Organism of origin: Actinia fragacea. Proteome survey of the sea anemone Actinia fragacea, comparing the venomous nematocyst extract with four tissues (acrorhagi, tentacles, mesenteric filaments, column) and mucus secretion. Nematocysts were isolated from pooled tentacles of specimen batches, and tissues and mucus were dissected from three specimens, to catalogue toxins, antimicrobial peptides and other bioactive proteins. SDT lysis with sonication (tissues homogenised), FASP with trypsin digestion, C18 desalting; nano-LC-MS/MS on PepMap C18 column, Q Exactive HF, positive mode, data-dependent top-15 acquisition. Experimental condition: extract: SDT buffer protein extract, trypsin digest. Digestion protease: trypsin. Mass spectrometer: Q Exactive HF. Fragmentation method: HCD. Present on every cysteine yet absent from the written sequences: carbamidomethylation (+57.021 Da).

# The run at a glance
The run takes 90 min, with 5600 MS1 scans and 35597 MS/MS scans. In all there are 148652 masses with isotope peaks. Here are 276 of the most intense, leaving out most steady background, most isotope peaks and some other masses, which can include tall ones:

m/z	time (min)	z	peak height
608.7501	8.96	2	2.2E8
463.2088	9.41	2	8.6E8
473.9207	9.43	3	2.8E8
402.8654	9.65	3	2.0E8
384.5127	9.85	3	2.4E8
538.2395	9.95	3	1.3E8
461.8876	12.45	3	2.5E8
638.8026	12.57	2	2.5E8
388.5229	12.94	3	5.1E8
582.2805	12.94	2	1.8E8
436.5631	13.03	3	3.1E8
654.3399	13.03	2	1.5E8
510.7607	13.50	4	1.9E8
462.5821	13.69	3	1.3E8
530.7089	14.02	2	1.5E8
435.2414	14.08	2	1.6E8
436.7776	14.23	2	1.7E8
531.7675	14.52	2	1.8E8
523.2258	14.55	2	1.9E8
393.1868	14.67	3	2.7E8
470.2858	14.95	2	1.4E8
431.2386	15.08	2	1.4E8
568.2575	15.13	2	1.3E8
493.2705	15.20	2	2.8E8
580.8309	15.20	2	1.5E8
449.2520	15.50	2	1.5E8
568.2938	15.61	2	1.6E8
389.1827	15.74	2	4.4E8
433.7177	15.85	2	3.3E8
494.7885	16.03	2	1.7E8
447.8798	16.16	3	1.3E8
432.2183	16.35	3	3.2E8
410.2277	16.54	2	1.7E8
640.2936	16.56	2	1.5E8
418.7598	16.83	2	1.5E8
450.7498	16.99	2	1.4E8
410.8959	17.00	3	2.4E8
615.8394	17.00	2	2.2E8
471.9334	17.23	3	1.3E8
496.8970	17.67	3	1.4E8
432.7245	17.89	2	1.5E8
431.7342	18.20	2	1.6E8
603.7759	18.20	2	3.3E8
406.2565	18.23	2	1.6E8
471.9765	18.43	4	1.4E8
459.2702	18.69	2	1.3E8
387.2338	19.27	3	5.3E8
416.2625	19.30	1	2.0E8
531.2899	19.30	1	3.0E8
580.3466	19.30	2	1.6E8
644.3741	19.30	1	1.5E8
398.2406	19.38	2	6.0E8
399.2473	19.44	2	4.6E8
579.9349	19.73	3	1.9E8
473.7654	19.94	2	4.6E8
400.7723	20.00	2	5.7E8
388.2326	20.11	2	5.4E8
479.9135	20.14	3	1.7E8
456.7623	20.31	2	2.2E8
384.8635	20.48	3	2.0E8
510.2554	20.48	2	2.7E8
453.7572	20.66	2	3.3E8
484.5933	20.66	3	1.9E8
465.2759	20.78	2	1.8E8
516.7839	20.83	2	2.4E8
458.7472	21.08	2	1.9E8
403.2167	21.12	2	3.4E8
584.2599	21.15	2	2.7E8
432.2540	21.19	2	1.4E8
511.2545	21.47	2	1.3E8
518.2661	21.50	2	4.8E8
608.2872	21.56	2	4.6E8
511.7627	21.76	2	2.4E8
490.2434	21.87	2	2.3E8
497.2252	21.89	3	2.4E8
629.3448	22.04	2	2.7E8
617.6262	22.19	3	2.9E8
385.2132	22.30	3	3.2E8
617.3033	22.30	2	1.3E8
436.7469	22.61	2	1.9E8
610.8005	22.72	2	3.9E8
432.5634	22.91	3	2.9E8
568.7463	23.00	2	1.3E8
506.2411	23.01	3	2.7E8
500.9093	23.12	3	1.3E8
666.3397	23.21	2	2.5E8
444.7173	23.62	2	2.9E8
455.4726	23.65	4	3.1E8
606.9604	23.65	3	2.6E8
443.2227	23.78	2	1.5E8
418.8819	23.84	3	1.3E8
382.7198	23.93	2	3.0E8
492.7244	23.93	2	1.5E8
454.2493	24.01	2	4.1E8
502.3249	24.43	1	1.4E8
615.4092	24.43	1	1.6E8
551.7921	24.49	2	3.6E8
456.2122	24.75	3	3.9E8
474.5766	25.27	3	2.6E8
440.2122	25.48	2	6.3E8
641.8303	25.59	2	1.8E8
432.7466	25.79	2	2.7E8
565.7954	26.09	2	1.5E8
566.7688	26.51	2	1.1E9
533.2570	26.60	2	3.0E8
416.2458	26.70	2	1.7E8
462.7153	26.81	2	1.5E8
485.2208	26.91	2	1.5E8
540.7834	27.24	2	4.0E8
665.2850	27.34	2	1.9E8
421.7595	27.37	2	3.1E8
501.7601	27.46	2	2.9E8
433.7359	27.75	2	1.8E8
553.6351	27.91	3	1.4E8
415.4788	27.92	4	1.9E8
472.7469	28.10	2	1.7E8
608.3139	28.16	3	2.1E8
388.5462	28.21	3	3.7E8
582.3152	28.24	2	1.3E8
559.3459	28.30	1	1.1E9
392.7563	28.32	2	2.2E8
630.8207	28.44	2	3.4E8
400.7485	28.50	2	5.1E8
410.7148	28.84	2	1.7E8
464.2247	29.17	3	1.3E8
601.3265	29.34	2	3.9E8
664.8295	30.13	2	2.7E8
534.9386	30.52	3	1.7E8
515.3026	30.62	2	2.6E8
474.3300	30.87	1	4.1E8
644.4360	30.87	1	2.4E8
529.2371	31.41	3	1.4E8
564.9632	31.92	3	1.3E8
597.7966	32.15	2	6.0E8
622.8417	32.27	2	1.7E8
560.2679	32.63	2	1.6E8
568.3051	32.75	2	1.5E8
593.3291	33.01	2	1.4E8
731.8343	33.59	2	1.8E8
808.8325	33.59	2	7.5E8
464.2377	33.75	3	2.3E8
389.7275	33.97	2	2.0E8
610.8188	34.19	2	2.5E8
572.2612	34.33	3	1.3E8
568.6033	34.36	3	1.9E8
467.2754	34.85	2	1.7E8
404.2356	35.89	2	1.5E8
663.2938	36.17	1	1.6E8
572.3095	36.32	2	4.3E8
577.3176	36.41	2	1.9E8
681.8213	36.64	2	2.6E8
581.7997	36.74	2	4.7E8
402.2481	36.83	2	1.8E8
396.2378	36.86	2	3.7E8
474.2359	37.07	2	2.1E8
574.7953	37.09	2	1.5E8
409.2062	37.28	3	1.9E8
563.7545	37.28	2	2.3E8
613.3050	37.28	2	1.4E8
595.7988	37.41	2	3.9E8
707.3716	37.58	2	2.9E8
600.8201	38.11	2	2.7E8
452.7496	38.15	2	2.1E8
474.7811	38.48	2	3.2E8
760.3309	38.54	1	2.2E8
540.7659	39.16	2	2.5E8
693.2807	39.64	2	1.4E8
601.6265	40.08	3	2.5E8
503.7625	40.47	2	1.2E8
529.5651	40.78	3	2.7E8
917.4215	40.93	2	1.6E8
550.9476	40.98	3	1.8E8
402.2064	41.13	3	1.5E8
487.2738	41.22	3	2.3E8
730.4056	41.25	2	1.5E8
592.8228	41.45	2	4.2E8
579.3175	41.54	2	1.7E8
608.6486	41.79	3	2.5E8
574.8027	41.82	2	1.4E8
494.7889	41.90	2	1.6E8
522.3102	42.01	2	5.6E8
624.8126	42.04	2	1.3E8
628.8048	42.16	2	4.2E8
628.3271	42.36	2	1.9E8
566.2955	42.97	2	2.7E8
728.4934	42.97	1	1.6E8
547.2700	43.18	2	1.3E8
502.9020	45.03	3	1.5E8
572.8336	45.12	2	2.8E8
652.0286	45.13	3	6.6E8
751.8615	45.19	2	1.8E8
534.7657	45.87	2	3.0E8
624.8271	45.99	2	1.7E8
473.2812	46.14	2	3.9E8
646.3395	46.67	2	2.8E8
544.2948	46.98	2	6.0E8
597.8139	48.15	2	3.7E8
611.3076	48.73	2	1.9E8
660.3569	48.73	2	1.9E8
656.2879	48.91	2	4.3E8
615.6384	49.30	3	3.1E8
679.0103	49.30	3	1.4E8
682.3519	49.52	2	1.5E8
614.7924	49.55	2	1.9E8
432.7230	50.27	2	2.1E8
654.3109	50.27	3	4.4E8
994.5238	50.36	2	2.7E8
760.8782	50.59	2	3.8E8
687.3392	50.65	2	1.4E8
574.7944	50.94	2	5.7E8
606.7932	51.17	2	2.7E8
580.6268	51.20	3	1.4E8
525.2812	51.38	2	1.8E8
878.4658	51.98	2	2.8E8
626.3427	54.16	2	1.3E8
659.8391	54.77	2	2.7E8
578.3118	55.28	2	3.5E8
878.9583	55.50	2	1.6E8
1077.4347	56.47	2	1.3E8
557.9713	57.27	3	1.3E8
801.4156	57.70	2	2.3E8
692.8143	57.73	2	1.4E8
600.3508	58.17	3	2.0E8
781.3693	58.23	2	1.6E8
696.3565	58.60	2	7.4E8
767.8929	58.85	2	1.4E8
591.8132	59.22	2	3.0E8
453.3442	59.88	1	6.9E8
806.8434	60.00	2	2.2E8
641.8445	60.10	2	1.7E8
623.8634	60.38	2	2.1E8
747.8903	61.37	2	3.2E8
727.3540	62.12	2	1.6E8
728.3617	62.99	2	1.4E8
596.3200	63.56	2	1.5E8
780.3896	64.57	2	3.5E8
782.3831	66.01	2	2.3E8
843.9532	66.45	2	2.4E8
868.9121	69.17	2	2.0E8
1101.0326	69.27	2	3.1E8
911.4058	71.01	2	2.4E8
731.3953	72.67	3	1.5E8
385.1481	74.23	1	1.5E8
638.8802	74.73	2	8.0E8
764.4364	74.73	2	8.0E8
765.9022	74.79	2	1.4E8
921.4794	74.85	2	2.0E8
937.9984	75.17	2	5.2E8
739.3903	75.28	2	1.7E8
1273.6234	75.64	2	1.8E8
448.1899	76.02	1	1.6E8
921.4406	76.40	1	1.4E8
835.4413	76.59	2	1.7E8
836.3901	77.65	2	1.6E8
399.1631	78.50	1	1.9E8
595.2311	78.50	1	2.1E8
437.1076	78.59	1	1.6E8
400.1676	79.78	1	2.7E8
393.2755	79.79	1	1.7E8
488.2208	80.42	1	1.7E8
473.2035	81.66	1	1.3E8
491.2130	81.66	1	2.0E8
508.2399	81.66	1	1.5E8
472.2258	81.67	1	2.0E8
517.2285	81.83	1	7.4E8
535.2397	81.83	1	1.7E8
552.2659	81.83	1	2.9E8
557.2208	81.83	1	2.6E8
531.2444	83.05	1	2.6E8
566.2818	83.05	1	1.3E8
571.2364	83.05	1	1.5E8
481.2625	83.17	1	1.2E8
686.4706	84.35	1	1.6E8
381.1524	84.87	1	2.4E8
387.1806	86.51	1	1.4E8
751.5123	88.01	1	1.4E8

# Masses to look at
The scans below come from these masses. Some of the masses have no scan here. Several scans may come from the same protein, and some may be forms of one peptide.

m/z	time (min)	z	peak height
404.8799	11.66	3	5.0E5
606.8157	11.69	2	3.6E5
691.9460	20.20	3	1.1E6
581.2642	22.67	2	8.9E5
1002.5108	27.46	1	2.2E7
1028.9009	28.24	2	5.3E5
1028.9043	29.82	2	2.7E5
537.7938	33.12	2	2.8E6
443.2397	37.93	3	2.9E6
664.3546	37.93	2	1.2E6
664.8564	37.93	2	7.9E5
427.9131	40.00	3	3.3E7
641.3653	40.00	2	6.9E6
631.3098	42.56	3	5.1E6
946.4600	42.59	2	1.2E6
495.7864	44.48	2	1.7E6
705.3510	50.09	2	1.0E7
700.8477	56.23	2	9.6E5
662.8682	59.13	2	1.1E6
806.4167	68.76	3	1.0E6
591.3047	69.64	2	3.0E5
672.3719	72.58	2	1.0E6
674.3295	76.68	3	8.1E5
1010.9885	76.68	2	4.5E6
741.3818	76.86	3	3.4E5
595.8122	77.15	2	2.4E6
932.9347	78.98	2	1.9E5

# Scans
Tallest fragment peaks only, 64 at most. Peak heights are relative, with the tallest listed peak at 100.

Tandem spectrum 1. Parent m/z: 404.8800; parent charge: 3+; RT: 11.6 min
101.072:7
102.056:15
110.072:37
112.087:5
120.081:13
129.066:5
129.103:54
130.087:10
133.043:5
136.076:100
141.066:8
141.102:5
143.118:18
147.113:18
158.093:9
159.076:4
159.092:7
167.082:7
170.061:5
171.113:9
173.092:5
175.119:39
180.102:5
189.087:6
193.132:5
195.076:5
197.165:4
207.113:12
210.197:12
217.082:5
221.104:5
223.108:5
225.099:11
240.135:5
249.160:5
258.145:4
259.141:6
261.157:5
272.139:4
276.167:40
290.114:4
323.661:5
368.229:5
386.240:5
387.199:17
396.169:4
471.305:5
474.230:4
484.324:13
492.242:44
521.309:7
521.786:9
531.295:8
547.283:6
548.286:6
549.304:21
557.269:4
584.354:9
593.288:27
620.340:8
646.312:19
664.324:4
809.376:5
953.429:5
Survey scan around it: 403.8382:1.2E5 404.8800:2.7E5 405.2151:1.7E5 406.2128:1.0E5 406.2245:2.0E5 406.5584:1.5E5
Proposed sequence: KLGSYATSETR
Probability correct: 0.99
Source protein: Cysteine-rich with EGF-like domain protein 2 isoform X1 (LOC116304900, A0A6P8IU30, Actinia tenebrosa)
Fragment matches:
imm(E): 102.056
imm(R-NH3): 112.087
imm(Y): 136.076
b3-H2O^2+: 141.102
internal LG-CO: 143.118
y1-NH3: 158.093
internal LG: 171.113
internal AT: 173.092
y1: 175.119
internal TS: 189.087
internal SE: 217.082
internal LGS-H2O: 240.135
internal LGS: 258.145
y2-NH3: 259.141
y2: 276.167
y6-H2O^2+: 323.661
b4-H2O: 368.229
b4: 386.240
y3-H2O: 387.199
y4-H2O: 474.230
y4: 492.242
a5: 521.309
b5-H2O: 531.295
b5: 549.304
y5: 593.288
b6: 620.340
y6-H2O: 646.312
y6: 664.324
y7-H2O: 809.376
y9-H2O: 953.429

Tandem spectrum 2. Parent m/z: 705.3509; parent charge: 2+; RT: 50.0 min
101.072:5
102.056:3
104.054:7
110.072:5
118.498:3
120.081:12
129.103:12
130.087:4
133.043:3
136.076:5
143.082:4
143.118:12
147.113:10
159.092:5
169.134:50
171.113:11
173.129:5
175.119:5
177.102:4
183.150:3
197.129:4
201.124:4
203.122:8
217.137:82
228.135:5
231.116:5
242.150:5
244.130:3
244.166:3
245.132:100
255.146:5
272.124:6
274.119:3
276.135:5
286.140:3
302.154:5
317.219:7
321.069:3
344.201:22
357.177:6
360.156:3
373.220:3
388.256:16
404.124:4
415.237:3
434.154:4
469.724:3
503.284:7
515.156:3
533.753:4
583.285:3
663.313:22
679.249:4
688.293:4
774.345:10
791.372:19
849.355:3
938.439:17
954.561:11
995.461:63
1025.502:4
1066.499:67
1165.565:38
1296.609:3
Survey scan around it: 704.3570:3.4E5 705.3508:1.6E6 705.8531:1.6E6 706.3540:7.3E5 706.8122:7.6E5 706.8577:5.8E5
Proposed sequence: LMVAGFQCDAGLK
Probability correct: 0.99
Source protein: Aminopeptidase (LOC116303099, A0A6P8IPN2, Actinia tenebrosa)
Fragment matches:
imm(Q): 101.072
imm(M): 104.054
imm(F): 120.081
y1-H2O: 129.103
y1-NH3: 130.087
imm(C(cam)): 133.043
internal VA-CO: 143.118
y1: 147.113
internal VA: 171.113
internal MV-CO: 203.122
a2: 217.137
internal VAG: 228.135
internal MV: 231.116
internal AGL: 242.150
b2: 245.132
internal FQ: 276.135
internal MVA: 302.154
y3: 317.219
b3: 344.201
internal DAGL: 357.177
y4: 388.256
internal QCD: 404.124
b4: 415.237
y8^2+: 469.724
y5: 503.284
y10^2+: 533.753
y11^2+: 583.285
y6: 663.313
y7-NH3: 774.345
y7: 791.372
y8: 938.439
y9: 995.461
y10: 1066.499
y11: 1165.565
y12: 1296.609

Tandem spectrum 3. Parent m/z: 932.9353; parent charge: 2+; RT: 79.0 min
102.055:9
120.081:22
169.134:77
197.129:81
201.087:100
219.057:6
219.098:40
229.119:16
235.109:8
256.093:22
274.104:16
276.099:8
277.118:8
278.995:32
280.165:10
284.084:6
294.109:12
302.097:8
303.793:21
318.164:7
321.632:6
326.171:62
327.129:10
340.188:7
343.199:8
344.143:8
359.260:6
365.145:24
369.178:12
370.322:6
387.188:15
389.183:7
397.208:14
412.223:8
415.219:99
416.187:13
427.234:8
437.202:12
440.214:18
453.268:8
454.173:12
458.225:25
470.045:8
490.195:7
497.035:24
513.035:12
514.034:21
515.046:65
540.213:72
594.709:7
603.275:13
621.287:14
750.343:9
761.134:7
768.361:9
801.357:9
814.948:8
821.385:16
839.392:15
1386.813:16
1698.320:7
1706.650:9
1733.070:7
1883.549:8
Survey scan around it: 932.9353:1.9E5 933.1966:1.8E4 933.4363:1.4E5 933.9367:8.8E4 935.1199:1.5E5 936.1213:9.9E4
Proposed sequence: DGTIAYFASTFFEPVEA
Probability correct: 0.99
Source protein: Aminopeptidase (LOC116303099, A0A6P8IPN2, Actinia tenebrosa)
Fragment matches:
imm(E): 102.055
imm(F): 120.081
y2-H2O: 201.087
y2: 219.098
b3-H2O: 256.093
b3: 274.104
y3: 318.164
internal EPV: 326.171
internal GTIA: 343.199
b4-H2O: 369.178
b4: 387.188
y4-H2O: 397.208
y4: 415.219
b5-H2O: 440.214
b5: 458.225
b6-H2O: 603.275
b6: 621.287
b7-H2O: 750.343
b7: 768.361
b8-H2O: 821.385
b8: 839.392

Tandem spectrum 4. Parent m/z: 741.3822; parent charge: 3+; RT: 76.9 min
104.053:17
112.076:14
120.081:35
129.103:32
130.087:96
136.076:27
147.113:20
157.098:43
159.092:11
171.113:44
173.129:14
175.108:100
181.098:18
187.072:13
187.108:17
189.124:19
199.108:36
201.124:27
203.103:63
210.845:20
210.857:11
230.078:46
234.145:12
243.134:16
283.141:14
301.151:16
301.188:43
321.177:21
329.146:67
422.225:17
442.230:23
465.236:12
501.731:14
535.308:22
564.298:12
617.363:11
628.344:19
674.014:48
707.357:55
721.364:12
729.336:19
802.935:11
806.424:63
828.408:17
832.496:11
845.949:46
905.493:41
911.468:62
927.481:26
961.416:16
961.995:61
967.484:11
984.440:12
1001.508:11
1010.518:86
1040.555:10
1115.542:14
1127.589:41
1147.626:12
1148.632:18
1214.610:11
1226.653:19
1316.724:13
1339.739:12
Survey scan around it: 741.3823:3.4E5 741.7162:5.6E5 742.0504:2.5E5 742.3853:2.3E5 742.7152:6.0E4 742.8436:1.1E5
Proposed sequence: TTPTMSTYLVSIVVGDLTSSK plus a sodium ion in place of a proton (+21.982 Da), site not determined
Probability correct: 0.90
Source protein: Aminopeptidase (LOC116303099, A0A6P8IPN2, Actinia tenebrosa)
Fragment matches:
imm(M): 104.053
y1-H2O: 129.103
y1-NH3: 130.087
imm(Y): 136.076
y1: 147.113
internal VG: 157.098
internal TP-CO: 171.113
internal SI-CO: 173.129
a2: 175.108
internal TP-H2O: 181.098
internal VS: 187.108
internal TP: 199.108
internal SI: 201.124
b2: 203.103
y2: 234.145
y3: 321.177
y4: 422.225
internal STYL: 465.236
y5: 535.308
y11^2+: 564.298
y19^3+: 674.014
y7: 729.336
y8: 828.408
y16^2+: 845.949
y17^2+: 911.468
y9: 927.481
y18^2+: 961.995
y19-H2O^2+: 1001.508
y19^2+: 1010.518
y10: 1040.555
y11: 1127.589
y12: 1226.653
y13: 1339.739

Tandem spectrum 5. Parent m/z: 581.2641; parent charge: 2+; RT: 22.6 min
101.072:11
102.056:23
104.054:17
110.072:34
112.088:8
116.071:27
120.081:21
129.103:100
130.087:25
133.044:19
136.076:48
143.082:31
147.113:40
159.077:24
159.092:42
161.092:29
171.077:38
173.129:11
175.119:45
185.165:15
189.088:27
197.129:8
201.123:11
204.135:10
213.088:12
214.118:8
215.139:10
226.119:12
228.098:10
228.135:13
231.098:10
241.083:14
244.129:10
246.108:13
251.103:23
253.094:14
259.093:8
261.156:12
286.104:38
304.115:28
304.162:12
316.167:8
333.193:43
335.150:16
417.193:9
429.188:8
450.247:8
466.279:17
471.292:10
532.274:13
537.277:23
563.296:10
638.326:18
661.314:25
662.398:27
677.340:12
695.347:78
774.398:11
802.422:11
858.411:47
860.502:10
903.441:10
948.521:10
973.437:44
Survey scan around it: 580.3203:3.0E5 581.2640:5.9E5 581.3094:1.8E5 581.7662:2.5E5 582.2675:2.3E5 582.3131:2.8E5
Proposed sequence: STDYGTSFQR
Probability correct: 0.99
Source protein: VPS10 domain-containing receptor SorCS1-like (LOC116287099, A0A6P8HAP6, Actinia tenebrosa)
Fragment matches:
imm(Q): 101.072
imm(R-NH3): 112.088
imm(F): 120.081
imm(Y): 136.076
a2: 161.092
b2-H2O: 171.077
y1: 175.119
b2: 189.088
internal GTS-H2O: 228.098
internal GTS: 246.108
b3-H2O: 286.104
b3: 304.115
y3: 450.247
y4: 537.277
y5: 638.326
y6-H2O: 677.340
y6: 695.347
y7: 858.411
y8: 973.437

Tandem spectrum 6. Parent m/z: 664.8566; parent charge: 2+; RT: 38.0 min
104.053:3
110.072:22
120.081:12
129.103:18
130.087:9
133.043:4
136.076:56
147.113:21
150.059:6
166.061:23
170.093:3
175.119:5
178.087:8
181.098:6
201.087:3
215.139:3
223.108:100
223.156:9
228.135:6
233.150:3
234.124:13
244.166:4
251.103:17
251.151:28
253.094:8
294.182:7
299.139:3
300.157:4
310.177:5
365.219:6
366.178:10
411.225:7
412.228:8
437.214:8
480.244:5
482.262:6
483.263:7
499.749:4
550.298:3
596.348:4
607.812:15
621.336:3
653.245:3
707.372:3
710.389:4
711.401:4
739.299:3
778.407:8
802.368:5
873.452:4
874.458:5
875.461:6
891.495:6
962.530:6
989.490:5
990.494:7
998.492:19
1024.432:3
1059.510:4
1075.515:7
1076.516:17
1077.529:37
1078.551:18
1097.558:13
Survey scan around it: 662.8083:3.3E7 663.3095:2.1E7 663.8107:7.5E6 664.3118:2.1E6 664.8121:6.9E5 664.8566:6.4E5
Proposed sequence: IHDALAQVDAFK as its M+1 isotope
Probability correct: 0.99
Source protein: Maleylacetoacetate isomerase-like (LOC116296398, A0A6P8I5L9, Actinia tenebrosa)
Fragment matches:
imm(H): 110.072
imm(F): 120.081
y1-H2O: 129.103
y1-NH3: 130.087
y1: 147.113
a2: 223.156
b2: 251.151
y2: 294.182
internal DAL: 300.157
y3: 365.219
b3: 366.178
b4: 437.214
y4: 480.244
b5: 550.298
y11^2+: 607.812
b6: 621.336
y6: 707.372
y7: 778.407
y8: 891.495
y9: 962.530

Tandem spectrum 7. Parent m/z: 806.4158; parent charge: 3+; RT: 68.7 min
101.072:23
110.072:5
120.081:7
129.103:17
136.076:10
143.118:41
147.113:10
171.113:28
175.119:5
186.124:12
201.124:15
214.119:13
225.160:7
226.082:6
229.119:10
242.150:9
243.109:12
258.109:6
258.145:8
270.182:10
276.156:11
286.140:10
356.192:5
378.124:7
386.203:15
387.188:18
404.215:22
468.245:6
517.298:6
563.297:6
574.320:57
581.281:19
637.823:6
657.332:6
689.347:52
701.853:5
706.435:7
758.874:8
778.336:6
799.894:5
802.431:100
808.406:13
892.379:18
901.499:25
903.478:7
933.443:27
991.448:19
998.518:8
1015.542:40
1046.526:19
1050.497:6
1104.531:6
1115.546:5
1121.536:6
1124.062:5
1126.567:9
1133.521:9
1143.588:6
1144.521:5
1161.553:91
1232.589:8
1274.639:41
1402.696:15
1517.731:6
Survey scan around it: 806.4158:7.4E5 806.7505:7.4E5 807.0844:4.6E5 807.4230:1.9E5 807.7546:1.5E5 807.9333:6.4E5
Proposed sequence: GIVNYRDDIDLQNVIDGIQEK
Probability correct: 0.99
Source protein: Tetraspanin (LOC116305016, A0A6P8IUG2, Actinia tenebrosa)
Fragment matches:
imm(Q): 101.072
y1-H2O: 129.103
imm(Y): 136.076
a2: 143.118
y1: 147.113
b2: 171.113
internal VN-CO: 186.124
internal DI-CO: 201.124
internal VN: 214.119
internal DI: 229.119
internal LQ: 242.150
internal QN: 243.109
internal QE: 258.109
y2-H2O: 258.145
b3: 270.182
y2: 276.156
internal IDG: 286.140
internal LQN: 356.192
y3-H2O: 386.203
y3-NH3: 387.188
y3: 404.215
y4: 517.298
y10-H2O^2+: 563.297
y5: 574.320
b10^2+: 581.281
b11^2+: 637.823
y6: 689.347
b12^2+: 701.853
b13^2+: 758.874
b14-NH3^2+: 799.894
y7: 802.431
b14^2+: 808.406
y8: 901.499
b8: 933.443
y9-NH3: 998.518
y9: 1015.542
b9: 1046.526
y19-NH3^2+: 1115.546
y19^2+: 1124.062
y10-NH3: 1126.567
b10-NH3: 1144.521
b10: 1161.553
b11: 1274.639
b12: 1402.696

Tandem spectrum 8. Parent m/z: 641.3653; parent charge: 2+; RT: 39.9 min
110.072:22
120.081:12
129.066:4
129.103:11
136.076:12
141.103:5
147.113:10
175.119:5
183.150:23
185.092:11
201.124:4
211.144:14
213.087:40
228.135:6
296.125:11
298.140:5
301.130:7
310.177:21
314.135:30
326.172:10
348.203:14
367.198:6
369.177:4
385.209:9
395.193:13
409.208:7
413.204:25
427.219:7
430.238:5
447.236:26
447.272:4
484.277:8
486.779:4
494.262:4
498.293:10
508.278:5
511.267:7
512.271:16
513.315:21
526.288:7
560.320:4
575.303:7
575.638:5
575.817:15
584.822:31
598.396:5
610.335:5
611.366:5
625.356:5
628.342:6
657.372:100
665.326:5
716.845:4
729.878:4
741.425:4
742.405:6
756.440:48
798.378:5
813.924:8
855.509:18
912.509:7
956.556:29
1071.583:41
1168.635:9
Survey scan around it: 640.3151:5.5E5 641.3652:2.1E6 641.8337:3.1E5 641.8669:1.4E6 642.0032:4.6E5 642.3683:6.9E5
Proposed sequence: LPDTVVPLHYK
Probability correct: 0.99
Source protein: Aminopeptidase (LOC116303099, A0A6P8IPN2, Actinia tenebrosa)
Fragment matches:
imm(H): 110.072
y1-H2O: 129.103
imm(Y): 136.076
y1: 147.113
a2: 183.150
internal PD-CO: 185.092
internal TV: 201.124
b2: 211.144
internal PD: 213.087
internal PDT-H2O: 296.125
internal HY: 301.130
y2: 310.177
internal PDT: 314.135
b3: 326.172
internal PLH: 348.203
b4-H2O: 409.208
internal PDTV: 413.204
b4: 427.219
y3: 447.236
internal VPLH: 447.272
b9^2+: 486.779
a5: 498.293
b5-H2O: 508.278
internal PLHY: 511.267
internal PDTVV: 512.271
b5: 526.288
y4: 560.320
y10-H2O^2+: 575.817
y10^2+: 584.822
b6: 625.356
y5: 657.372
y6: 756.440
y7: 855.509
y8: 956.556
y9: 1071.583
y10: 1168.635

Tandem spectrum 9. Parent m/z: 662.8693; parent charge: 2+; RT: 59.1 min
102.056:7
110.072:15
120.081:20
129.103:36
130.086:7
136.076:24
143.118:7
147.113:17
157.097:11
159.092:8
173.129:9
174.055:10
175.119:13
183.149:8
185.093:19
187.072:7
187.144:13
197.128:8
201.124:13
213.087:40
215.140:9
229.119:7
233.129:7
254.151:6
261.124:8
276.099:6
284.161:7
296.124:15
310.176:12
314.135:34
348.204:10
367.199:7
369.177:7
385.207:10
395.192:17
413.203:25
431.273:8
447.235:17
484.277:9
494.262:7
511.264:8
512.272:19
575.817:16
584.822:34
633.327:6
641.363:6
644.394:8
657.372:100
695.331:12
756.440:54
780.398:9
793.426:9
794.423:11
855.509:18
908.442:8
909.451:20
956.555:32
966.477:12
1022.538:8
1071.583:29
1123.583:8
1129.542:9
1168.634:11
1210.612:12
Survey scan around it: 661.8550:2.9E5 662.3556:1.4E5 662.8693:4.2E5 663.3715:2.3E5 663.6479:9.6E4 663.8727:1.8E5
Against scan 8, the neutral mass is about 43.01 Da heavier. Shared peaks include that scan's y3, y5, y6, y7, y8, y9, y10 and y10^2+. Shifted by that mass: scan 8's b2 to 254.151, b3 to 369.177.
Proposed sequence: (+43.01)-LPDTVVPLHYK
Probability correct: 0.90
Source protein: Aminopeptidase (LOC116303099, A0A6P8IPN2, Actinia tenebrosa)
Fragment matches:
imm(H): 110.072
a1: 129.103
y1-NH3: 130.086
imm(Y): 136.076
y1: 147.113
b1: 157.097
internal TV-CO: 173.129
internal PD-CO: 185.093
internal VP: 197.128
internal TV: 201.124
internal PD: 213.087
b2: 254.151
internal PDT-H2O: 296.124
y2: 310.176
internal PDT: 314.135
internal PLH: 348.204
b3: 369.177
internal PDTV: 413.203
y3: 447.235
internal PLHY: 511.264
internal PDTVV: 512.272
y10-H2O^2+: 575.817
y10^2+: 584.822
y5: 657.372
y6: 756.440
y7: 855.509
y8: 956.555
y9: 1071.583
y10: 1168.634

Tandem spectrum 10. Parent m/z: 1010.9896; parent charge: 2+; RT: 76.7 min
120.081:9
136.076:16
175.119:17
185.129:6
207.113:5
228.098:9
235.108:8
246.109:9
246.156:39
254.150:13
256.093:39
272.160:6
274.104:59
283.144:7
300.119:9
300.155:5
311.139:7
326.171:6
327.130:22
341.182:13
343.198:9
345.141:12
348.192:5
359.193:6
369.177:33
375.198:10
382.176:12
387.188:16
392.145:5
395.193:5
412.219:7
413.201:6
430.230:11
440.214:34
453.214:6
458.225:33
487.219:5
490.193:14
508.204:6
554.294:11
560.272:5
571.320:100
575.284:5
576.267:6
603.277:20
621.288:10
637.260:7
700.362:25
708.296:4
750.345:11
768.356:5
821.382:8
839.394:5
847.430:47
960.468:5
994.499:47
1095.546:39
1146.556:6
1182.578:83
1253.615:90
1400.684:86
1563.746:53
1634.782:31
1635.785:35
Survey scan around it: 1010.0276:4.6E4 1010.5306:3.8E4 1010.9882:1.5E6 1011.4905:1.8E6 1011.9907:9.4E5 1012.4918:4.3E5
Compared with scan 3, this peptide measures about 156.11 Da heavier. Recurring here: scan 3's b3, b4, b5, b6, b7 and b8. Moved by the same mass: that scan's y2 to 375.198 (y3 here), y4 to 571.320 (y5 here).
Proposed sequence: DGTIAYFASTFFEPVEAR
Probability correct: 0.99
Source protein: Aminopeptidase (LOC116303099, A0A6P8IPN2, Actinia tenebrosa)
Fragment matches:
imm(F): 120.081
imm(Y): 136.076
y1: 175.119
internal IA: 185.129
internal AY-CO: 207.113
internal AY: 235.108
a3: 246.109
y2: 246.156
internal GTI-H2O: 254.150
b3-H2O: 256.093
internal GTI: 272.160
b3: 274.104
internal YF-CO: 283.144
internal VEA: 300.155
internal YF: 311.139
internal EPV: 326.171
internal GTIA: 343.198
internal IAY: 348.192
a4: 359.193
b4-H2O: 369.177
y3: 375.198
internal AYF: 382.176
b4: 387.188
a5: 430.230
b5-H2O: 440.214
internal AYFA: 453.214
b5: 458.225
y5-NH3: 554.294
y5: 571.320
b6-H2O: 603.277
b6: 621.288
y6: 700.362
b7-H2O: 750.345
b7: 768.356
b8-H2O: 821.382
b8: 839.394
y7: 847.430
y8: 994.499
y9: 1095.546
y10: 1182.578
y11: 1253.615
y12: 1400.684
y13: 1563.746
y14: 1634.782
y14 isotope: 1635.785

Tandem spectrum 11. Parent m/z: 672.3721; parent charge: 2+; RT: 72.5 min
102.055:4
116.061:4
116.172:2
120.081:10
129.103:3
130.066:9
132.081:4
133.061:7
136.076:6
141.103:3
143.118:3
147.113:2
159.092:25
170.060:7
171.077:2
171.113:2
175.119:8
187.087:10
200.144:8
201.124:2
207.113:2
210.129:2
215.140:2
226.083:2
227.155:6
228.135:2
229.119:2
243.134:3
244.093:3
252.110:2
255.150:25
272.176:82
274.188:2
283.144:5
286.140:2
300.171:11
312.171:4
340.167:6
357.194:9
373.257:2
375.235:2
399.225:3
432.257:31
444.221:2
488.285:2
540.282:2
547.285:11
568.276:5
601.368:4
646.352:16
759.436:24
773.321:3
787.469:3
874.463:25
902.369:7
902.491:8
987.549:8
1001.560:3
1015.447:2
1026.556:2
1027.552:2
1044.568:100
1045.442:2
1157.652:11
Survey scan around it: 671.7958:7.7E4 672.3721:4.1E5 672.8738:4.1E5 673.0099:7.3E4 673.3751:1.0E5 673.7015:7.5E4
Proposed sequence: WIGLDLVDGTVR
Probability correct: 0.99
Source protein: T-complex protein 1 subunit alpha (LOC116288248, A0A6P8H3E5, Actinia tenebrosa)
Fragment matches:
internal IG-CO: 143.118
imm(W): 159.092
internal IG: 171.113
y1: 175.119
internal TV: 201.124
internal LD: 229.119
a2: 272.176
y2: 274.188
internal GLD: 286.140
b2: 300.171
b3: 357.194
y3: 375.235
internal IGLD: 399.225
y4: 432.257
y5: 547.285
y6: 646.352
y7: 759.436
y8: 874.463
y9: 987.549
y10-H2O: 1026.556
y10-NH3: 1027.552
y10: 1044.568
y11: 1157.652

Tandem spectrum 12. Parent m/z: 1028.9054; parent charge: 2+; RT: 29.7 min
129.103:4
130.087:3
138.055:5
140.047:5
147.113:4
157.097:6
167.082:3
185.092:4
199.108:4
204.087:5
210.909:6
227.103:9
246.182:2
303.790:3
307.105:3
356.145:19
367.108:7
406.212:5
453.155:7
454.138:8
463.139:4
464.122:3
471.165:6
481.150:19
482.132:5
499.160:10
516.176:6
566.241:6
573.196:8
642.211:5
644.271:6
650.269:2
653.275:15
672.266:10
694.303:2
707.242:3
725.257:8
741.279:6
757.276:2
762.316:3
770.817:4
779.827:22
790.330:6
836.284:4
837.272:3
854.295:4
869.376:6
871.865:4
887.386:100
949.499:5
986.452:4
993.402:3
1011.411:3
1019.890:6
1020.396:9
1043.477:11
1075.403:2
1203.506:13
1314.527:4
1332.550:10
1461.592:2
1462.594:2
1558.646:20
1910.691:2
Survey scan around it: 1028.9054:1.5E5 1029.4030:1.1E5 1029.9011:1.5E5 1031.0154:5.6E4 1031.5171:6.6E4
Proposed sequence: CN(-17.03)GPSPEECGVPHSCCVK
Probability correct: 0.75
Source protein: Tetraspanin (LOC116305016, A0A6P8IUG2, Actinia tenebrosa), if the peptide is right
Fragment matches:
y1-H2O: 129.103
y1-NH3: 130.087
y1: 147.113
internal GV: 157.097
internal PS-H2O: 167.082
internal PS: 185.092
internal PE-CO: 199.108
internal PE: 227.103
y2: 246.182
internal PEE: 356.145
y3: 406.212
a5: 471.165
b5-H2O: 481.150
b5-NH3: 482.132
b5: 499.160
internal PEEC: 516.176
y4: 566.241
internal PEECG: 573.196
internal PHSCC: 642.211
y5: 653.275
internal PEECGV: 672.266
b7-H2O: 707.242
b7: 725.257
internal PHSCCV: 741.279
y13-H2O^2+: 770.817
y13^2+: 779.827
y6: 790.330
b8-H2O: 836.284
b8-NH3: 837.272
b8: 854.295
y7-H2O: 869.376
y15^2+: 871.865
y7: 887.386
y8: 986.452
precursor-H2O^2+: 1019.890
precursor-NH3^2+: 1020.396
y9: 1043.477
y10: 1203.506
y11-H2O: 1314.527
y11: 1332.550
y12: 1461.592
y12 isotope: 1462.594
y13: 1558.646
b17: 1910.691

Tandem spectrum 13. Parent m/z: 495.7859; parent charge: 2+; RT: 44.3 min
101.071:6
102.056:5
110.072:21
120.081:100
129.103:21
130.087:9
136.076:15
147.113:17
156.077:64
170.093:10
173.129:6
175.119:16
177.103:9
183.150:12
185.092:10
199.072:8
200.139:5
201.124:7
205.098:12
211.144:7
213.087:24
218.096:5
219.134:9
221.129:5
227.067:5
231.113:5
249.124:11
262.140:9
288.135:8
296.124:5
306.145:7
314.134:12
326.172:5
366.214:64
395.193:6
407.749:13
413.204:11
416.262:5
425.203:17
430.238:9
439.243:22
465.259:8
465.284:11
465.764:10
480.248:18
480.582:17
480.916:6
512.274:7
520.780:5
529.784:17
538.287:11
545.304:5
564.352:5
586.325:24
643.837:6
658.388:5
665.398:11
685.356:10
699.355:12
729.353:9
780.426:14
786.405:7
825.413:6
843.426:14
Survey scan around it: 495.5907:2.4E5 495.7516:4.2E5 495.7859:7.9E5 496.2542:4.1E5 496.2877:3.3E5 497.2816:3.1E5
Compared with scan 8, this peptide measures about 291.16 Da lighter. The peaks in common include that scan's b2 and b3. Moved by the same mass: that scan's y3 to 156.077 (y1 here), y5 to 366.214 (y3 here), y6 to 465.284 (y4 here), y7 to 564.352 (y5 here), y8 to 665.398 (y6 here).
Proposed sequence: LPDTVVPLH
Probability correct: 0.99
Source protein: Aminopeptidase (LOC116303099, A0A6P8IPN2, Actinia tenebrosa)
Fragment matches:
imm(H): 110.072
y1: 156.077
a2: 183.150
b2: 211.144
internal PDT-H2O: 296.124
internal PDT: 314.134
b3: 326.172
y3: 366.214
internal PDTV: 413.204
y8-H2O^2+: 430.238
y8^2+: 439.243
y4: 465.284
internal PDTVV: 512.274
y5: 564.352
y6: 665.398
y7: 780.426

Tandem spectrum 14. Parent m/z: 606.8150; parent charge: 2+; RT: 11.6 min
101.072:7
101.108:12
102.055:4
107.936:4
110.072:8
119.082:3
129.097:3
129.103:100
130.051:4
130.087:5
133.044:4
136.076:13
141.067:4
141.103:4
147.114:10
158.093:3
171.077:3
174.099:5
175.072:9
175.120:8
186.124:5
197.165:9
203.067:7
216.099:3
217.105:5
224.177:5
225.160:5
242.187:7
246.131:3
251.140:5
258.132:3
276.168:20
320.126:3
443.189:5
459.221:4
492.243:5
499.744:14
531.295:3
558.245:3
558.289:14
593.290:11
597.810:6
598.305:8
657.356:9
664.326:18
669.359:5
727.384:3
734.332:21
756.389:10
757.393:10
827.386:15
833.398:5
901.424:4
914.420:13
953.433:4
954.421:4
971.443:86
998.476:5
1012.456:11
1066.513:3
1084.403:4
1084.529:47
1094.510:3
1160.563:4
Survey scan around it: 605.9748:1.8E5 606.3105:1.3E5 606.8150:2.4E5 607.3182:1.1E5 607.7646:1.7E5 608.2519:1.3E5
Same neutral mass as scan 1, in a different charge state and at about the same time. Shared peaks include scan 1's y1, y2, y4, y5 and y6.
Proposed sequence: KLGSYATSETR
Probability correct: 0.99
Source protein: Cysteine-rich with EGF-like domain protein 2 isoform X1 (LOC116304900, A0A6P8IU30, Actinia tenebrosa)
Fragment matches:
a1: 101.108
imm(E): 102.055
imm(Y): 136.076
y1-NH3: 158.093
y1: 175.120
b2-H2O: 224.177
b2-NH3: 225.160
b2: 242.187
y2: 276.168
y4: 492.243
b5-H2O: 531.295
y5: 593.290
precursor-H2O^2+: 597.810
precursor-NH3^2+: 598.305
y6: 664.326
y7: 827.386
y8: 914.420
y9-H2O: 953.433
y9-NH3: 954.421
y9: 971.443
y10-H2O: 1066.513
y10: 1084.529

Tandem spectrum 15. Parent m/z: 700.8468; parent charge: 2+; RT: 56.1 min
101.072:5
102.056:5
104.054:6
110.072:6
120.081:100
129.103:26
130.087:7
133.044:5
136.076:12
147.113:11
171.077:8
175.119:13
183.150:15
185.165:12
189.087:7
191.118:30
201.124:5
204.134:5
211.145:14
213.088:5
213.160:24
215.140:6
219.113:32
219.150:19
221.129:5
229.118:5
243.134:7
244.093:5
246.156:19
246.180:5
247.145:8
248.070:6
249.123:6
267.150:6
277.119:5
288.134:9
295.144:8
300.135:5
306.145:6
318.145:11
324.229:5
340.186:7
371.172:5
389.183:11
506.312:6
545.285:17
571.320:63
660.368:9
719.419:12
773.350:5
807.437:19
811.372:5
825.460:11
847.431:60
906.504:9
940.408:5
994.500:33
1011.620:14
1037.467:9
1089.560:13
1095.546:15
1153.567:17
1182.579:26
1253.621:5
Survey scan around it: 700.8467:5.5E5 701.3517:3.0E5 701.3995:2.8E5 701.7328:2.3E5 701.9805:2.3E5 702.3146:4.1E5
Against scan 10, this peptide measures about 620.29 Da lighter. Recurring here: scan 10's y1, y2, y5, y7, y8, y9, y10 and y11. Moved by the same mass: scan 10's b8 to 219.113 (b2 here).
Proposed sequence: FASTFFEPVEAR
Probability correct: 0.99
Source protein: Aminopeptidase (LOC116303099, A0A6P8IPN2, Actinia tenebrosa)
Fragment matches:
imm(E): 102.056
imm(F): 120.081
internal ST-H2O: 171.077
y1: 175.119
internal ST: 189.087
a2: 191.118
internal VE-CO: 201.124
b2: 219.113
internal TF-CO: 221.129
internal VE: 229.118
y2: 246.156
internal TF: 249.123
internal FF-CO: 267.150
internal FE: 277.119
b3-H2O: 288.134
internal FF: 295.144
b3: 306.145
b4-H2O: 389.183
y5: 571.320
y7: 847.431
y8: 994.500
y9: 1095.546
y10: 1182.579
y11: 1253.621

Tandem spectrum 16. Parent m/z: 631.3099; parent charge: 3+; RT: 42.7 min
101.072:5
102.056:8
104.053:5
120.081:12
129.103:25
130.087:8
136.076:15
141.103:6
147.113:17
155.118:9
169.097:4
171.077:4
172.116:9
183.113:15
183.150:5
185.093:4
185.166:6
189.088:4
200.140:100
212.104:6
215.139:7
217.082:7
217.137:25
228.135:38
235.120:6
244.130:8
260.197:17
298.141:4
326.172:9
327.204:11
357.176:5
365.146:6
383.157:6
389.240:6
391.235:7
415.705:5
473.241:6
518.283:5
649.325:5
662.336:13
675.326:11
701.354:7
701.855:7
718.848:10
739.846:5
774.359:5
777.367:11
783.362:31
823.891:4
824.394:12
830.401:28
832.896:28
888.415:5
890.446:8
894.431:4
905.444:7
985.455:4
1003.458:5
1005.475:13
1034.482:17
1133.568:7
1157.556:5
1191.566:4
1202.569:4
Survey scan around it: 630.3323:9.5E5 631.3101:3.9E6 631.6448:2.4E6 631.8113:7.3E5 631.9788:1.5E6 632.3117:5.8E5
Proposed sequence: NLVSESEKDLDGSEELK
Probability correct: 0.99
Source protein: Tubulin-specific chaperone A (LOC116307163, A0A6P8J110, Actinia tenebrosa)
Fragment matches:
imm(E): 102.056
y1-H2O: 129.103
y1-NH3: 130.087
y1: 147.113
internal SE-CO: 189.088
a2: 200.140
internal SE: 217.082
b2: 228.135
internal KD: 244.130
y2: 260.197
b3: 327.204
y3: 389.240
y4: 518.283
y6: 662.336
y12^2+: 675.326
y13^2+: 739.846
y14-H2O^2+: 774.359
y7: 777.367
y14^2+: 783.362
y15-H2O^2+: 823.891
y15^2+: 832.896
y8: 890.446
b9-NH3: 985.455
y9: 1005.475
y10: 1133.568

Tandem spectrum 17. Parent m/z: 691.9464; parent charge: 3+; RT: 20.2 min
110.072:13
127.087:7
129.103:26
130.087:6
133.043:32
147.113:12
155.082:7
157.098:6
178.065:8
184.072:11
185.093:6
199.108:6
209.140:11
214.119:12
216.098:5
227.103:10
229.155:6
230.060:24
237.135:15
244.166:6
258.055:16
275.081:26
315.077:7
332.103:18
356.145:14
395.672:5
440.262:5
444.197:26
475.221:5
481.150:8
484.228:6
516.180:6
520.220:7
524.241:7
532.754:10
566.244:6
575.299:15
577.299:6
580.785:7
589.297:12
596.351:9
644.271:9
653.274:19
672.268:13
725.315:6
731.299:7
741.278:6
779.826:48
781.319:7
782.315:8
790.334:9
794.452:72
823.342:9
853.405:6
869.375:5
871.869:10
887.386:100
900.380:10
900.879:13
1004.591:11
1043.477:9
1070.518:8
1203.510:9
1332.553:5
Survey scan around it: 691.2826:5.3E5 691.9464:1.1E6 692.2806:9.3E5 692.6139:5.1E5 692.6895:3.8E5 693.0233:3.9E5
Proposed sequence: CNGPSPEECGVPHSCCVK
Probability correct: 0.99
Source protein: Tetraspanin (LOC116305016, A0A6P8IUG2, Actinia tenebrosa)
Fragment matches:
imm(H): 110.072
internal GP-CO: 127.087
y1-H2O: 129.103
y1-NH3: 130.087
a1: 133.043
y1: 147.113
internal GP: 155.082
internal GV: 157.098
internal PS: 185.093
internal PE-CO: 199.108
internal PE: 227.103
y2-NH3: 229.155
b2-NH3: 258.055
b2: 275.081
b3-NH3: 315.077
b3: 332.103
internal PEE: 356.145
y6^2+: 395.672
y7^2+: 444.197
internal PEEC: 516.180
y4: 566.244
y5: 653.274
internal PEECGV: 672.268
y12^2+: 731.299
internal PHSCCV: 741.278
y13^2+: 779.826
y6: 790.334
y14^2+: 823.342
y7-H2O: 869.375
y15^2+: 871.869
y7: 887.386
y16^2+: 900.380
y16^2+ isotope: 900.879
y9: 1043.477
y10: 1203.510
y11: 1332.553

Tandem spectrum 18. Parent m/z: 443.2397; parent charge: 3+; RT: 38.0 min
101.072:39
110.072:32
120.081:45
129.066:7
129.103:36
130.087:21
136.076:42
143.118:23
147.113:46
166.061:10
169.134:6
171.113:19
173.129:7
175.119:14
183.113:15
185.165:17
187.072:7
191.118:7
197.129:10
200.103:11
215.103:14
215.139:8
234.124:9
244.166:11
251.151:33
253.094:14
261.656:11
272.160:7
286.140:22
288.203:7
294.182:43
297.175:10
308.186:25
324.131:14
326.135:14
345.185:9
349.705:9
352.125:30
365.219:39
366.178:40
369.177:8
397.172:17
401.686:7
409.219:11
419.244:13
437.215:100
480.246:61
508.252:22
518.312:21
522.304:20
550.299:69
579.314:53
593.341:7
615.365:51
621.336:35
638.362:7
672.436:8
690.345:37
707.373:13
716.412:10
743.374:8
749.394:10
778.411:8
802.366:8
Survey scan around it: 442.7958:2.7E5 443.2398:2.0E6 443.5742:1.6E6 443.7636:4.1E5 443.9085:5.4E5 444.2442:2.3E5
Proposed sequence: IHDALAQVDAFK
Probability correct: 0.99
Source protein: Maleylacetoacetate isomerase-like (LOC116296398, A0A6P8I5L9, Actinia tenebrosa)
Fragment matches:
imm(Q): 101.072
imm(H): 110.072
imm(F): 120.081
y1-H2O: 129.103
y1-NH3: 130.087
y1: 147.113
y3^2+: 183.113
internal DA: 187.072
internal AQ: 200.103
internal VD: 215.103
b2: 251.151
internal HD: 253.094
internal VDA: 286.140
y2: 294.182
internal HDA: 324.131
y6-H2O^2+: 345.185
y3: 365.219
b3: 366.178
a4: 409.219
b4: 437.215
y4: 480.246
a5: 522.304
b5: 550.299
y5: 579.314
a6: 593.341
b6: 621.336
y6-NH3: 690.345
y6: 707.373
b7: 749.394
y7: 778.411

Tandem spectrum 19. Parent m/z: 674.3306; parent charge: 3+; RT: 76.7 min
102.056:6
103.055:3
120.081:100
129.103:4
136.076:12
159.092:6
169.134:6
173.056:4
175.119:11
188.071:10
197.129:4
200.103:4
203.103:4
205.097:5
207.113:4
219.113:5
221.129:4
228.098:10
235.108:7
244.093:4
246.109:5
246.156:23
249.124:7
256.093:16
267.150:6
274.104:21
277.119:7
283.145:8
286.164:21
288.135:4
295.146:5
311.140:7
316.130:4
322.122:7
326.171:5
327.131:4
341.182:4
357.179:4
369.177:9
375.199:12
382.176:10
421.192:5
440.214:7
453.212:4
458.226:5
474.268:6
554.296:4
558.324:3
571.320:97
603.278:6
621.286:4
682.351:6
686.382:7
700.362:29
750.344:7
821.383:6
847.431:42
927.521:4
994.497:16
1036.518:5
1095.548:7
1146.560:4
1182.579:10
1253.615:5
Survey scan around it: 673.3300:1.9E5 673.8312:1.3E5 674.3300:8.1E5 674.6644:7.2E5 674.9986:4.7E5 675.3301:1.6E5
The same neutral mass as scan 10, in a different charge state and at about the same time. The peaks in common include that scan's y3, y5, y6, y7, y8, y9, y10 and y11.
Proposed sequence: DGTIAYFASTFFEPVEAR
Probability correct: 0.99
Source protein: Aminopeptidase (LOC116303099, A0A6P8IPN2, Actinia tenebrosa)
Fragment matches:
imm(E): 102.056
imm(F): 120.081
imm(Y): 136.076
internal PV-CO: 169.134
b2: 173.056
y1: 175.119
internal PV: 197.129
internal AY-CO: 207.113
internal FA: 219.113
internal TF-CO: 221.129
internal AY: 235.108
a3: 246.109
y2: 246.156
internal TF: 249.124
b3-H2O: 256.093
internal FF-CO: 267.150
b3: 274.104
internal FE: 277.119
internal YF-CO: 283.145
y5^2+: 286.164
internal FF: 295.146
internal YF: 311.140
internal EPV: 326.171
b4-H2O: 369.177
y3: 375.199
internal AYF: 382.176
b5-H2O: 440.214
internal AYFA: 453.212
b5: 458.226
y4: 474.268
y5-NH3: 554.296
y5: 571.320
b6-H2O: 603.278
b6: 621.286
y6-H2O: 682.351
y6: 700.362
b7-H2O: 750.344
b8-H2O: 821.383
y7: 847.431
y8: 994.497
y9: 1095.548
y10: 1182.579
y11: 1253.615

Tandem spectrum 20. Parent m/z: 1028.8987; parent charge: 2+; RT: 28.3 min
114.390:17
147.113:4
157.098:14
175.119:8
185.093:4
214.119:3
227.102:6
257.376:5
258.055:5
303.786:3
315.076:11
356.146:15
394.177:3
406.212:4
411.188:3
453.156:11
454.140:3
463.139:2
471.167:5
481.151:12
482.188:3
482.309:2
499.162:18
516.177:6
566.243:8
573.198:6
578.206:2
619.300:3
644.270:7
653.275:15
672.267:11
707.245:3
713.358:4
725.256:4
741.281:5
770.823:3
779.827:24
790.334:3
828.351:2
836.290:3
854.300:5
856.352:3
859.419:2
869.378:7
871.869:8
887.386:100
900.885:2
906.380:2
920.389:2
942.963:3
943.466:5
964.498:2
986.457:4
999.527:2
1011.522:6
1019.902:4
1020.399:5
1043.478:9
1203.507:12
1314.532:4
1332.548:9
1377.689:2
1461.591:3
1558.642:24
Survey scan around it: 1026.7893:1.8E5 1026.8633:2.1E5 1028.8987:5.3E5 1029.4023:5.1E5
Proposed sequence: CN(-17.03)GPSPEECGVPHSCCVK
Probability correct: 0.40
Source protein: Tetraspanin (LOC116305016, A0A6P8IUG2, Actinia tenebrosa), if the peptide is right
Fragment matches:
y1: 147.113
internal GV: 157.098
internal PS: 185.093
internal PE: 227.102
b2: 258.055
b3: 315.076
internal PEE: 356.146
y3: 406.212
internal PSPE: 411.188
a5: 471.167
b5-H2O: 481.151
b5: 499.162
internal PEEC: 516.177
y4: 566.243
internal PEECG: 573.198
b6-H2O: 578.206
y5: 653.275
internal PEECGV: 672.267
b7-H2O: 707.245
b7: 725.256
internal PHSCCV: 741.281
y13-H2O^2+: 770.823
y13^2+: 779.827
y6: 790.334
b8-H2O: 836.290
b8: 854.300
y7-H2O: 869.378
y15^2+: 871.869
y7: 887.386
y8: 986.457
precursor-H2O^2+: 1019.902
precursor-NH3^2+: 1020.399
y9: 1043.478
y10: 1203.507
y11-H2O: 1314.532
y11: 1332.548
y12: 1461.591
y13: 1558.642

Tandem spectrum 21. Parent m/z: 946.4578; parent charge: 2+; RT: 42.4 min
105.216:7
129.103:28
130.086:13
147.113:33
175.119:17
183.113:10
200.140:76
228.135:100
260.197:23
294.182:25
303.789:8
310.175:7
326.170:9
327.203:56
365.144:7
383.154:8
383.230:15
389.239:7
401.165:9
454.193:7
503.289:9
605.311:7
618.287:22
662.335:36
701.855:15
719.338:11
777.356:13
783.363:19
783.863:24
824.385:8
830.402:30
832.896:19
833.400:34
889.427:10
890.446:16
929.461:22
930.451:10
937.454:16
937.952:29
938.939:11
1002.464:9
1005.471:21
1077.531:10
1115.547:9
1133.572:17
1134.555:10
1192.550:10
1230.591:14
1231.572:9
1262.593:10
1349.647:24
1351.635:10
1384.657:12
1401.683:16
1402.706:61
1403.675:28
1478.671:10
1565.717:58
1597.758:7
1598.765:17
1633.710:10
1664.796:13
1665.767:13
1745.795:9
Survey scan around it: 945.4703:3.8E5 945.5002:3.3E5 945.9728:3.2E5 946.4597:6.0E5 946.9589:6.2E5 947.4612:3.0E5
Same neutral mass as scan 16, at another charge and at about the same time. Shared peaks include scan 16's y3, y6, y7, y8, y9, y10, y14^2+ and y15^2+.
Proposed sequence: NLVSESEKDLDGSEELK
Probability correct: 0.90
Source protein: Tubulin-specific chaperone A (LOC116307163, A0A6P8J110, Actinia tenebrosa)
Fragment matches:
y1-H2O: 129.103
y1-NH3: 130.086
y1: 147.113
a2: 200.140
b2: 228.135
y2: 260.197
b3-NH3: 310.175
b3: 327.203
y3: 389.239
internal DLDG: 401.165
y5: 605.311
y6: 662.335
y7: 777.356
y14^2+: 783.363
y14^2+ isotope: 783.863
y15-NH3^2+: 824.385
y15^2+: 832.896
y15^2+ isotope: 833.400
y16^2+: 889.427
y8: 890.446
precursor-H2O^2+: 937.454
precursor-NH3^2+: 937.952
b9: 1002.464
y9: 1005.471
b10: 1115.547
y10: 1133.572
b11: 1230.591
y11: 1262.593
y12: 1349.647
y13: 1478.671
y14: 1565.717
y15: 1664.796
b16: 1745.795

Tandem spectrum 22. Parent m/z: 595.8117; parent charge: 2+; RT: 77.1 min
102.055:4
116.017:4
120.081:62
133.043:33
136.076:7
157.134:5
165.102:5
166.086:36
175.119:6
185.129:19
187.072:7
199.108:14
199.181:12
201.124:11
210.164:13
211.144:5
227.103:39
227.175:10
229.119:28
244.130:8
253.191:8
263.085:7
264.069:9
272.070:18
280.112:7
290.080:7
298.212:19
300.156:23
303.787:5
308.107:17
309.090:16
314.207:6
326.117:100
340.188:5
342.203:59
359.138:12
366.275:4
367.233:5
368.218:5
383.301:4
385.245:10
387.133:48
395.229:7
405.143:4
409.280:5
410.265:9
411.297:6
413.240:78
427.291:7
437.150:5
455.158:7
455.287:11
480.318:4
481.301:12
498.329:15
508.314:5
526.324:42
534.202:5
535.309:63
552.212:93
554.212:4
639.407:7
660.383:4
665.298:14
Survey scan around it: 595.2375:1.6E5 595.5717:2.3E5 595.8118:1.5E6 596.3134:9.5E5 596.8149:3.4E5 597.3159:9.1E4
Proposed sequence: LDLIALPECF
Probability correct: 0.99
Source protein: Aminopeptidase (LOC116303099, A0A6P8IPN2, Actinia tenebrosa)
Fragment matches:
imm(E): 102.055
imm(F): 120.081
imm(C(cam)): 133.043
internal IA-CO: 157.134
y1: 166.086
internal IA: 185.129
internal PE-CO: 199.108
internal LI-CO: 199.181
a2: 201.124
internal LP: 211.144
internal PE: 227.103
internal LI: 227.175
b2: 229.119
internal EC-H2O: 272.070
internal EC: 290.080
internal LIA: 298.212
y2-H2O: 308.107
a3: 314.207
y2: 326.117
internal LPE: 340.188
b3: 342.203
internal PEC: 387.133
internal LIAL: 411.297
internal DLIA: 413.240
a4: 427.291
y3-H2O: 437.150
y3: 455.158
b4: 455.287
a5: 498.329
b5-H2O: 508.314
b5: 526.324
y4-H2O: 534.202
y4: 552.212
b6: 639.407
y5: 665.298

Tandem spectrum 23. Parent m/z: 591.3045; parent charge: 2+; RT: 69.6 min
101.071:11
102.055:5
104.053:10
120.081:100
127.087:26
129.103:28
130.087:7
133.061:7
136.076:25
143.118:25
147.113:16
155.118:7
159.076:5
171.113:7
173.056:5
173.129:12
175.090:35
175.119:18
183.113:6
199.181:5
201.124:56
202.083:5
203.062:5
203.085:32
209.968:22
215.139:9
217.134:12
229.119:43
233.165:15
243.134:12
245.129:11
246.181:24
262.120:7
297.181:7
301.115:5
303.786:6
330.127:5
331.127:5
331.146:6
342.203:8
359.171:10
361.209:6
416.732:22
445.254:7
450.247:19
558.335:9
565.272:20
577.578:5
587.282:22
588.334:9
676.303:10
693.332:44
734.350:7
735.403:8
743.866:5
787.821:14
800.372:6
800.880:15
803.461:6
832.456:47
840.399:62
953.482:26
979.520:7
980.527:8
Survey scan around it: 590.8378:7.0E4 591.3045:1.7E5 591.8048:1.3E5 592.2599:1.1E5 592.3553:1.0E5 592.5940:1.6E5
Proposed sequence: AMFPFNLDVK
Probability correct: 0.95
Source protein: VPS10 domain-containing receptor SorCS1-like (LOC116287099, A0A6P8HAP6, Actinia tenebrosa)
Fragment matches:
imm(M): 104.053
imm(F): 120.081
y1-H2O: 129.103
y1-NH3: 130.087
y1: 147.113
a2: 175.090
b2: 203.085
y2: 246.181
internal PFN: 359.171
y3: 361.209
y7^2+: 416.732
internal PFNLD: 587.282
y5: 588.334
y6: 735.403
y7: 832.456
y8: 979.520
y8 isotope: 980.527

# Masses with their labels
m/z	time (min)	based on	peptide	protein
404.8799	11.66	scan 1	KLGSYATSETR	Cysteine-rich with EGF-like domain protein 2 isoform X1 (A0A6P8IU30)
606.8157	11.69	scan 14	KLGSYATSETR	Cysteine-rich with EGF-like domain protein 2 isoform X1 (A0A6P8IU30)
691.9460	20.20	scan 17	CNGPSPEECGVPHSCCVK	Tetraspanin (A0A6P8IUG2)
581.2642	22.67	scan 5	STDYGTSFQR	VPS10 domain-containing receptor SorCS1-like (A0A6P8HAP6)
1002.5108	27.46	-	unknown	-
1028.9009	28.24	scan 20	CN(-17.03)GPSPEECGVPHSCCVK (only a guess)	Tetraspanin (A0A6P8IUG2), if the peptide is right
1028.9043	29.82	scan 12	CN(-17.03)GPSPEECGVPHSCCVK (uncertain)	Tetraspanin (A0A6P8IUG2), if the peptide is right
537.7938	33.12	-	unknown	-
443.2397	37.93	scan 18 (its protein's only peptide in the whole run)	IHDALAQVDAFK	Maleylacetoacetate isomerase-like (A0A6P8I5L9) (rests on one peptide)
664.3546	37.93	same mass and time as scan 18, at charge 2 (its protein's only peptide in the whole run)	IHDALAQVDAFK	Maleylacetoacetate isomerase-like (A0A6P8I5L9) (rests on one peptide)
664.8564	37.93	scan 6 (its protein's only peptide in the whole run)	IHDALAQVDAFK as its M+1 isotope	Maleylacetoacetate isomerase-like (A0A6P8I5L9) (rests on one peptide)
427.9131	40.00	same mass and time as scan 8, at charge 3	LPDTVVPLHYK	Aminopeptidase (A0A6P8IPN2)
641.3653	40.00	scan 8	LPDTVVPLHYK	Aminopeptidase (A0A6P8IPN2)
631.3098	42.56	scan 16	NLVSESEKDLDGSEELK	Tubulin-specific chaperone A (A0A6P8J110)
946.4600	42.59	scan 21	NLVSESEKDLDGSEELK	Tubulin-specific chaperone A (A0A6P8J110)
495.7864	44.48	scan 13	LPDTVVPLH	Aminopeptidase (A0A6P8IPN2)
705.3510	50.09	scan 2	LMVAGFQCDAGLK	Aminopeptidase (A0A6P8IPN2)
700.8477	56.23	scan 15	FASTFFEPVEAR	Aminopeptidase (A0A6P8IPN2)
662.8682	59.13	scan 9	(+43.01)-LPDTVVPLHYK	Aminopeptidase (A0A6P8IPN2)
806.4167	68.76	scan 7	GIVNYRDDIDLQNVIDGIQEK	Tetraspanin (A0A6P8IUG2)
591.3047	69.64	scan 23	AMFPFNLDVK	VPS10 domain-containing receptor SorCS1-like (A0A6P8HAP6)
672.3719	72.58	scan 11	WIGLDLVDGTVR	T-complex protein 1 subunit alpha (A0A6P8H3E5)
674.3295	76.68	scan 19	DGTIAYFASTFFEPVEAR	Aminopeptidase (A0A6P8IPN2)
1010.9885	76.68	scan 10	DGTIAYFASTFFEPVEAR	Aminopeptidase (A0A6P8IPN2)
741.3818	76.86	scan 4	TTPTMSTYLVSIVVGDLTSSK with a sodium ion in place of a proton (+21.982 Da); the site is not settled	Aminopeptidase (A0A6P8IPN2)
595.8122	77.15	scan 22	LDLIALPECF	Aminopeptidase (A0A6P8IPN2)
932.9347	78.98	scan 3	DGTIAYFASTFFEPVEA	Aminopeptidase (A0A6P8IPN2)

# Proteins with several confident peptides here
- Scans 2, 3, 4, 8, 9, 10, 13, 15, 19 and 22: 8 peptides of Aminopeptidase (LOC116303099, A0A6P8IPN2, Actinia tenebrosa). These scans cover residues 104-114, 215-232, 281-301, 350-359 and 756-768 of its 778 residues.
- Scans 5 and 23: 2 peptides of VPS10 domain-containing receptor SorCS1-like (LOC116287099, A0A6P8HAP6, Actinia tenebrosa). These scans cover residues 141-150 and 330-339 of its 1146 residues.
- Scans 7 and 17: 2 peptides of Tetraspanin (LOC116305016, A0A6P8IUG2, Actinia tenebrosa). These scans cover residues 126-146 and 166-183 of its 284 residues. Scans 12 and 20 may belong here too.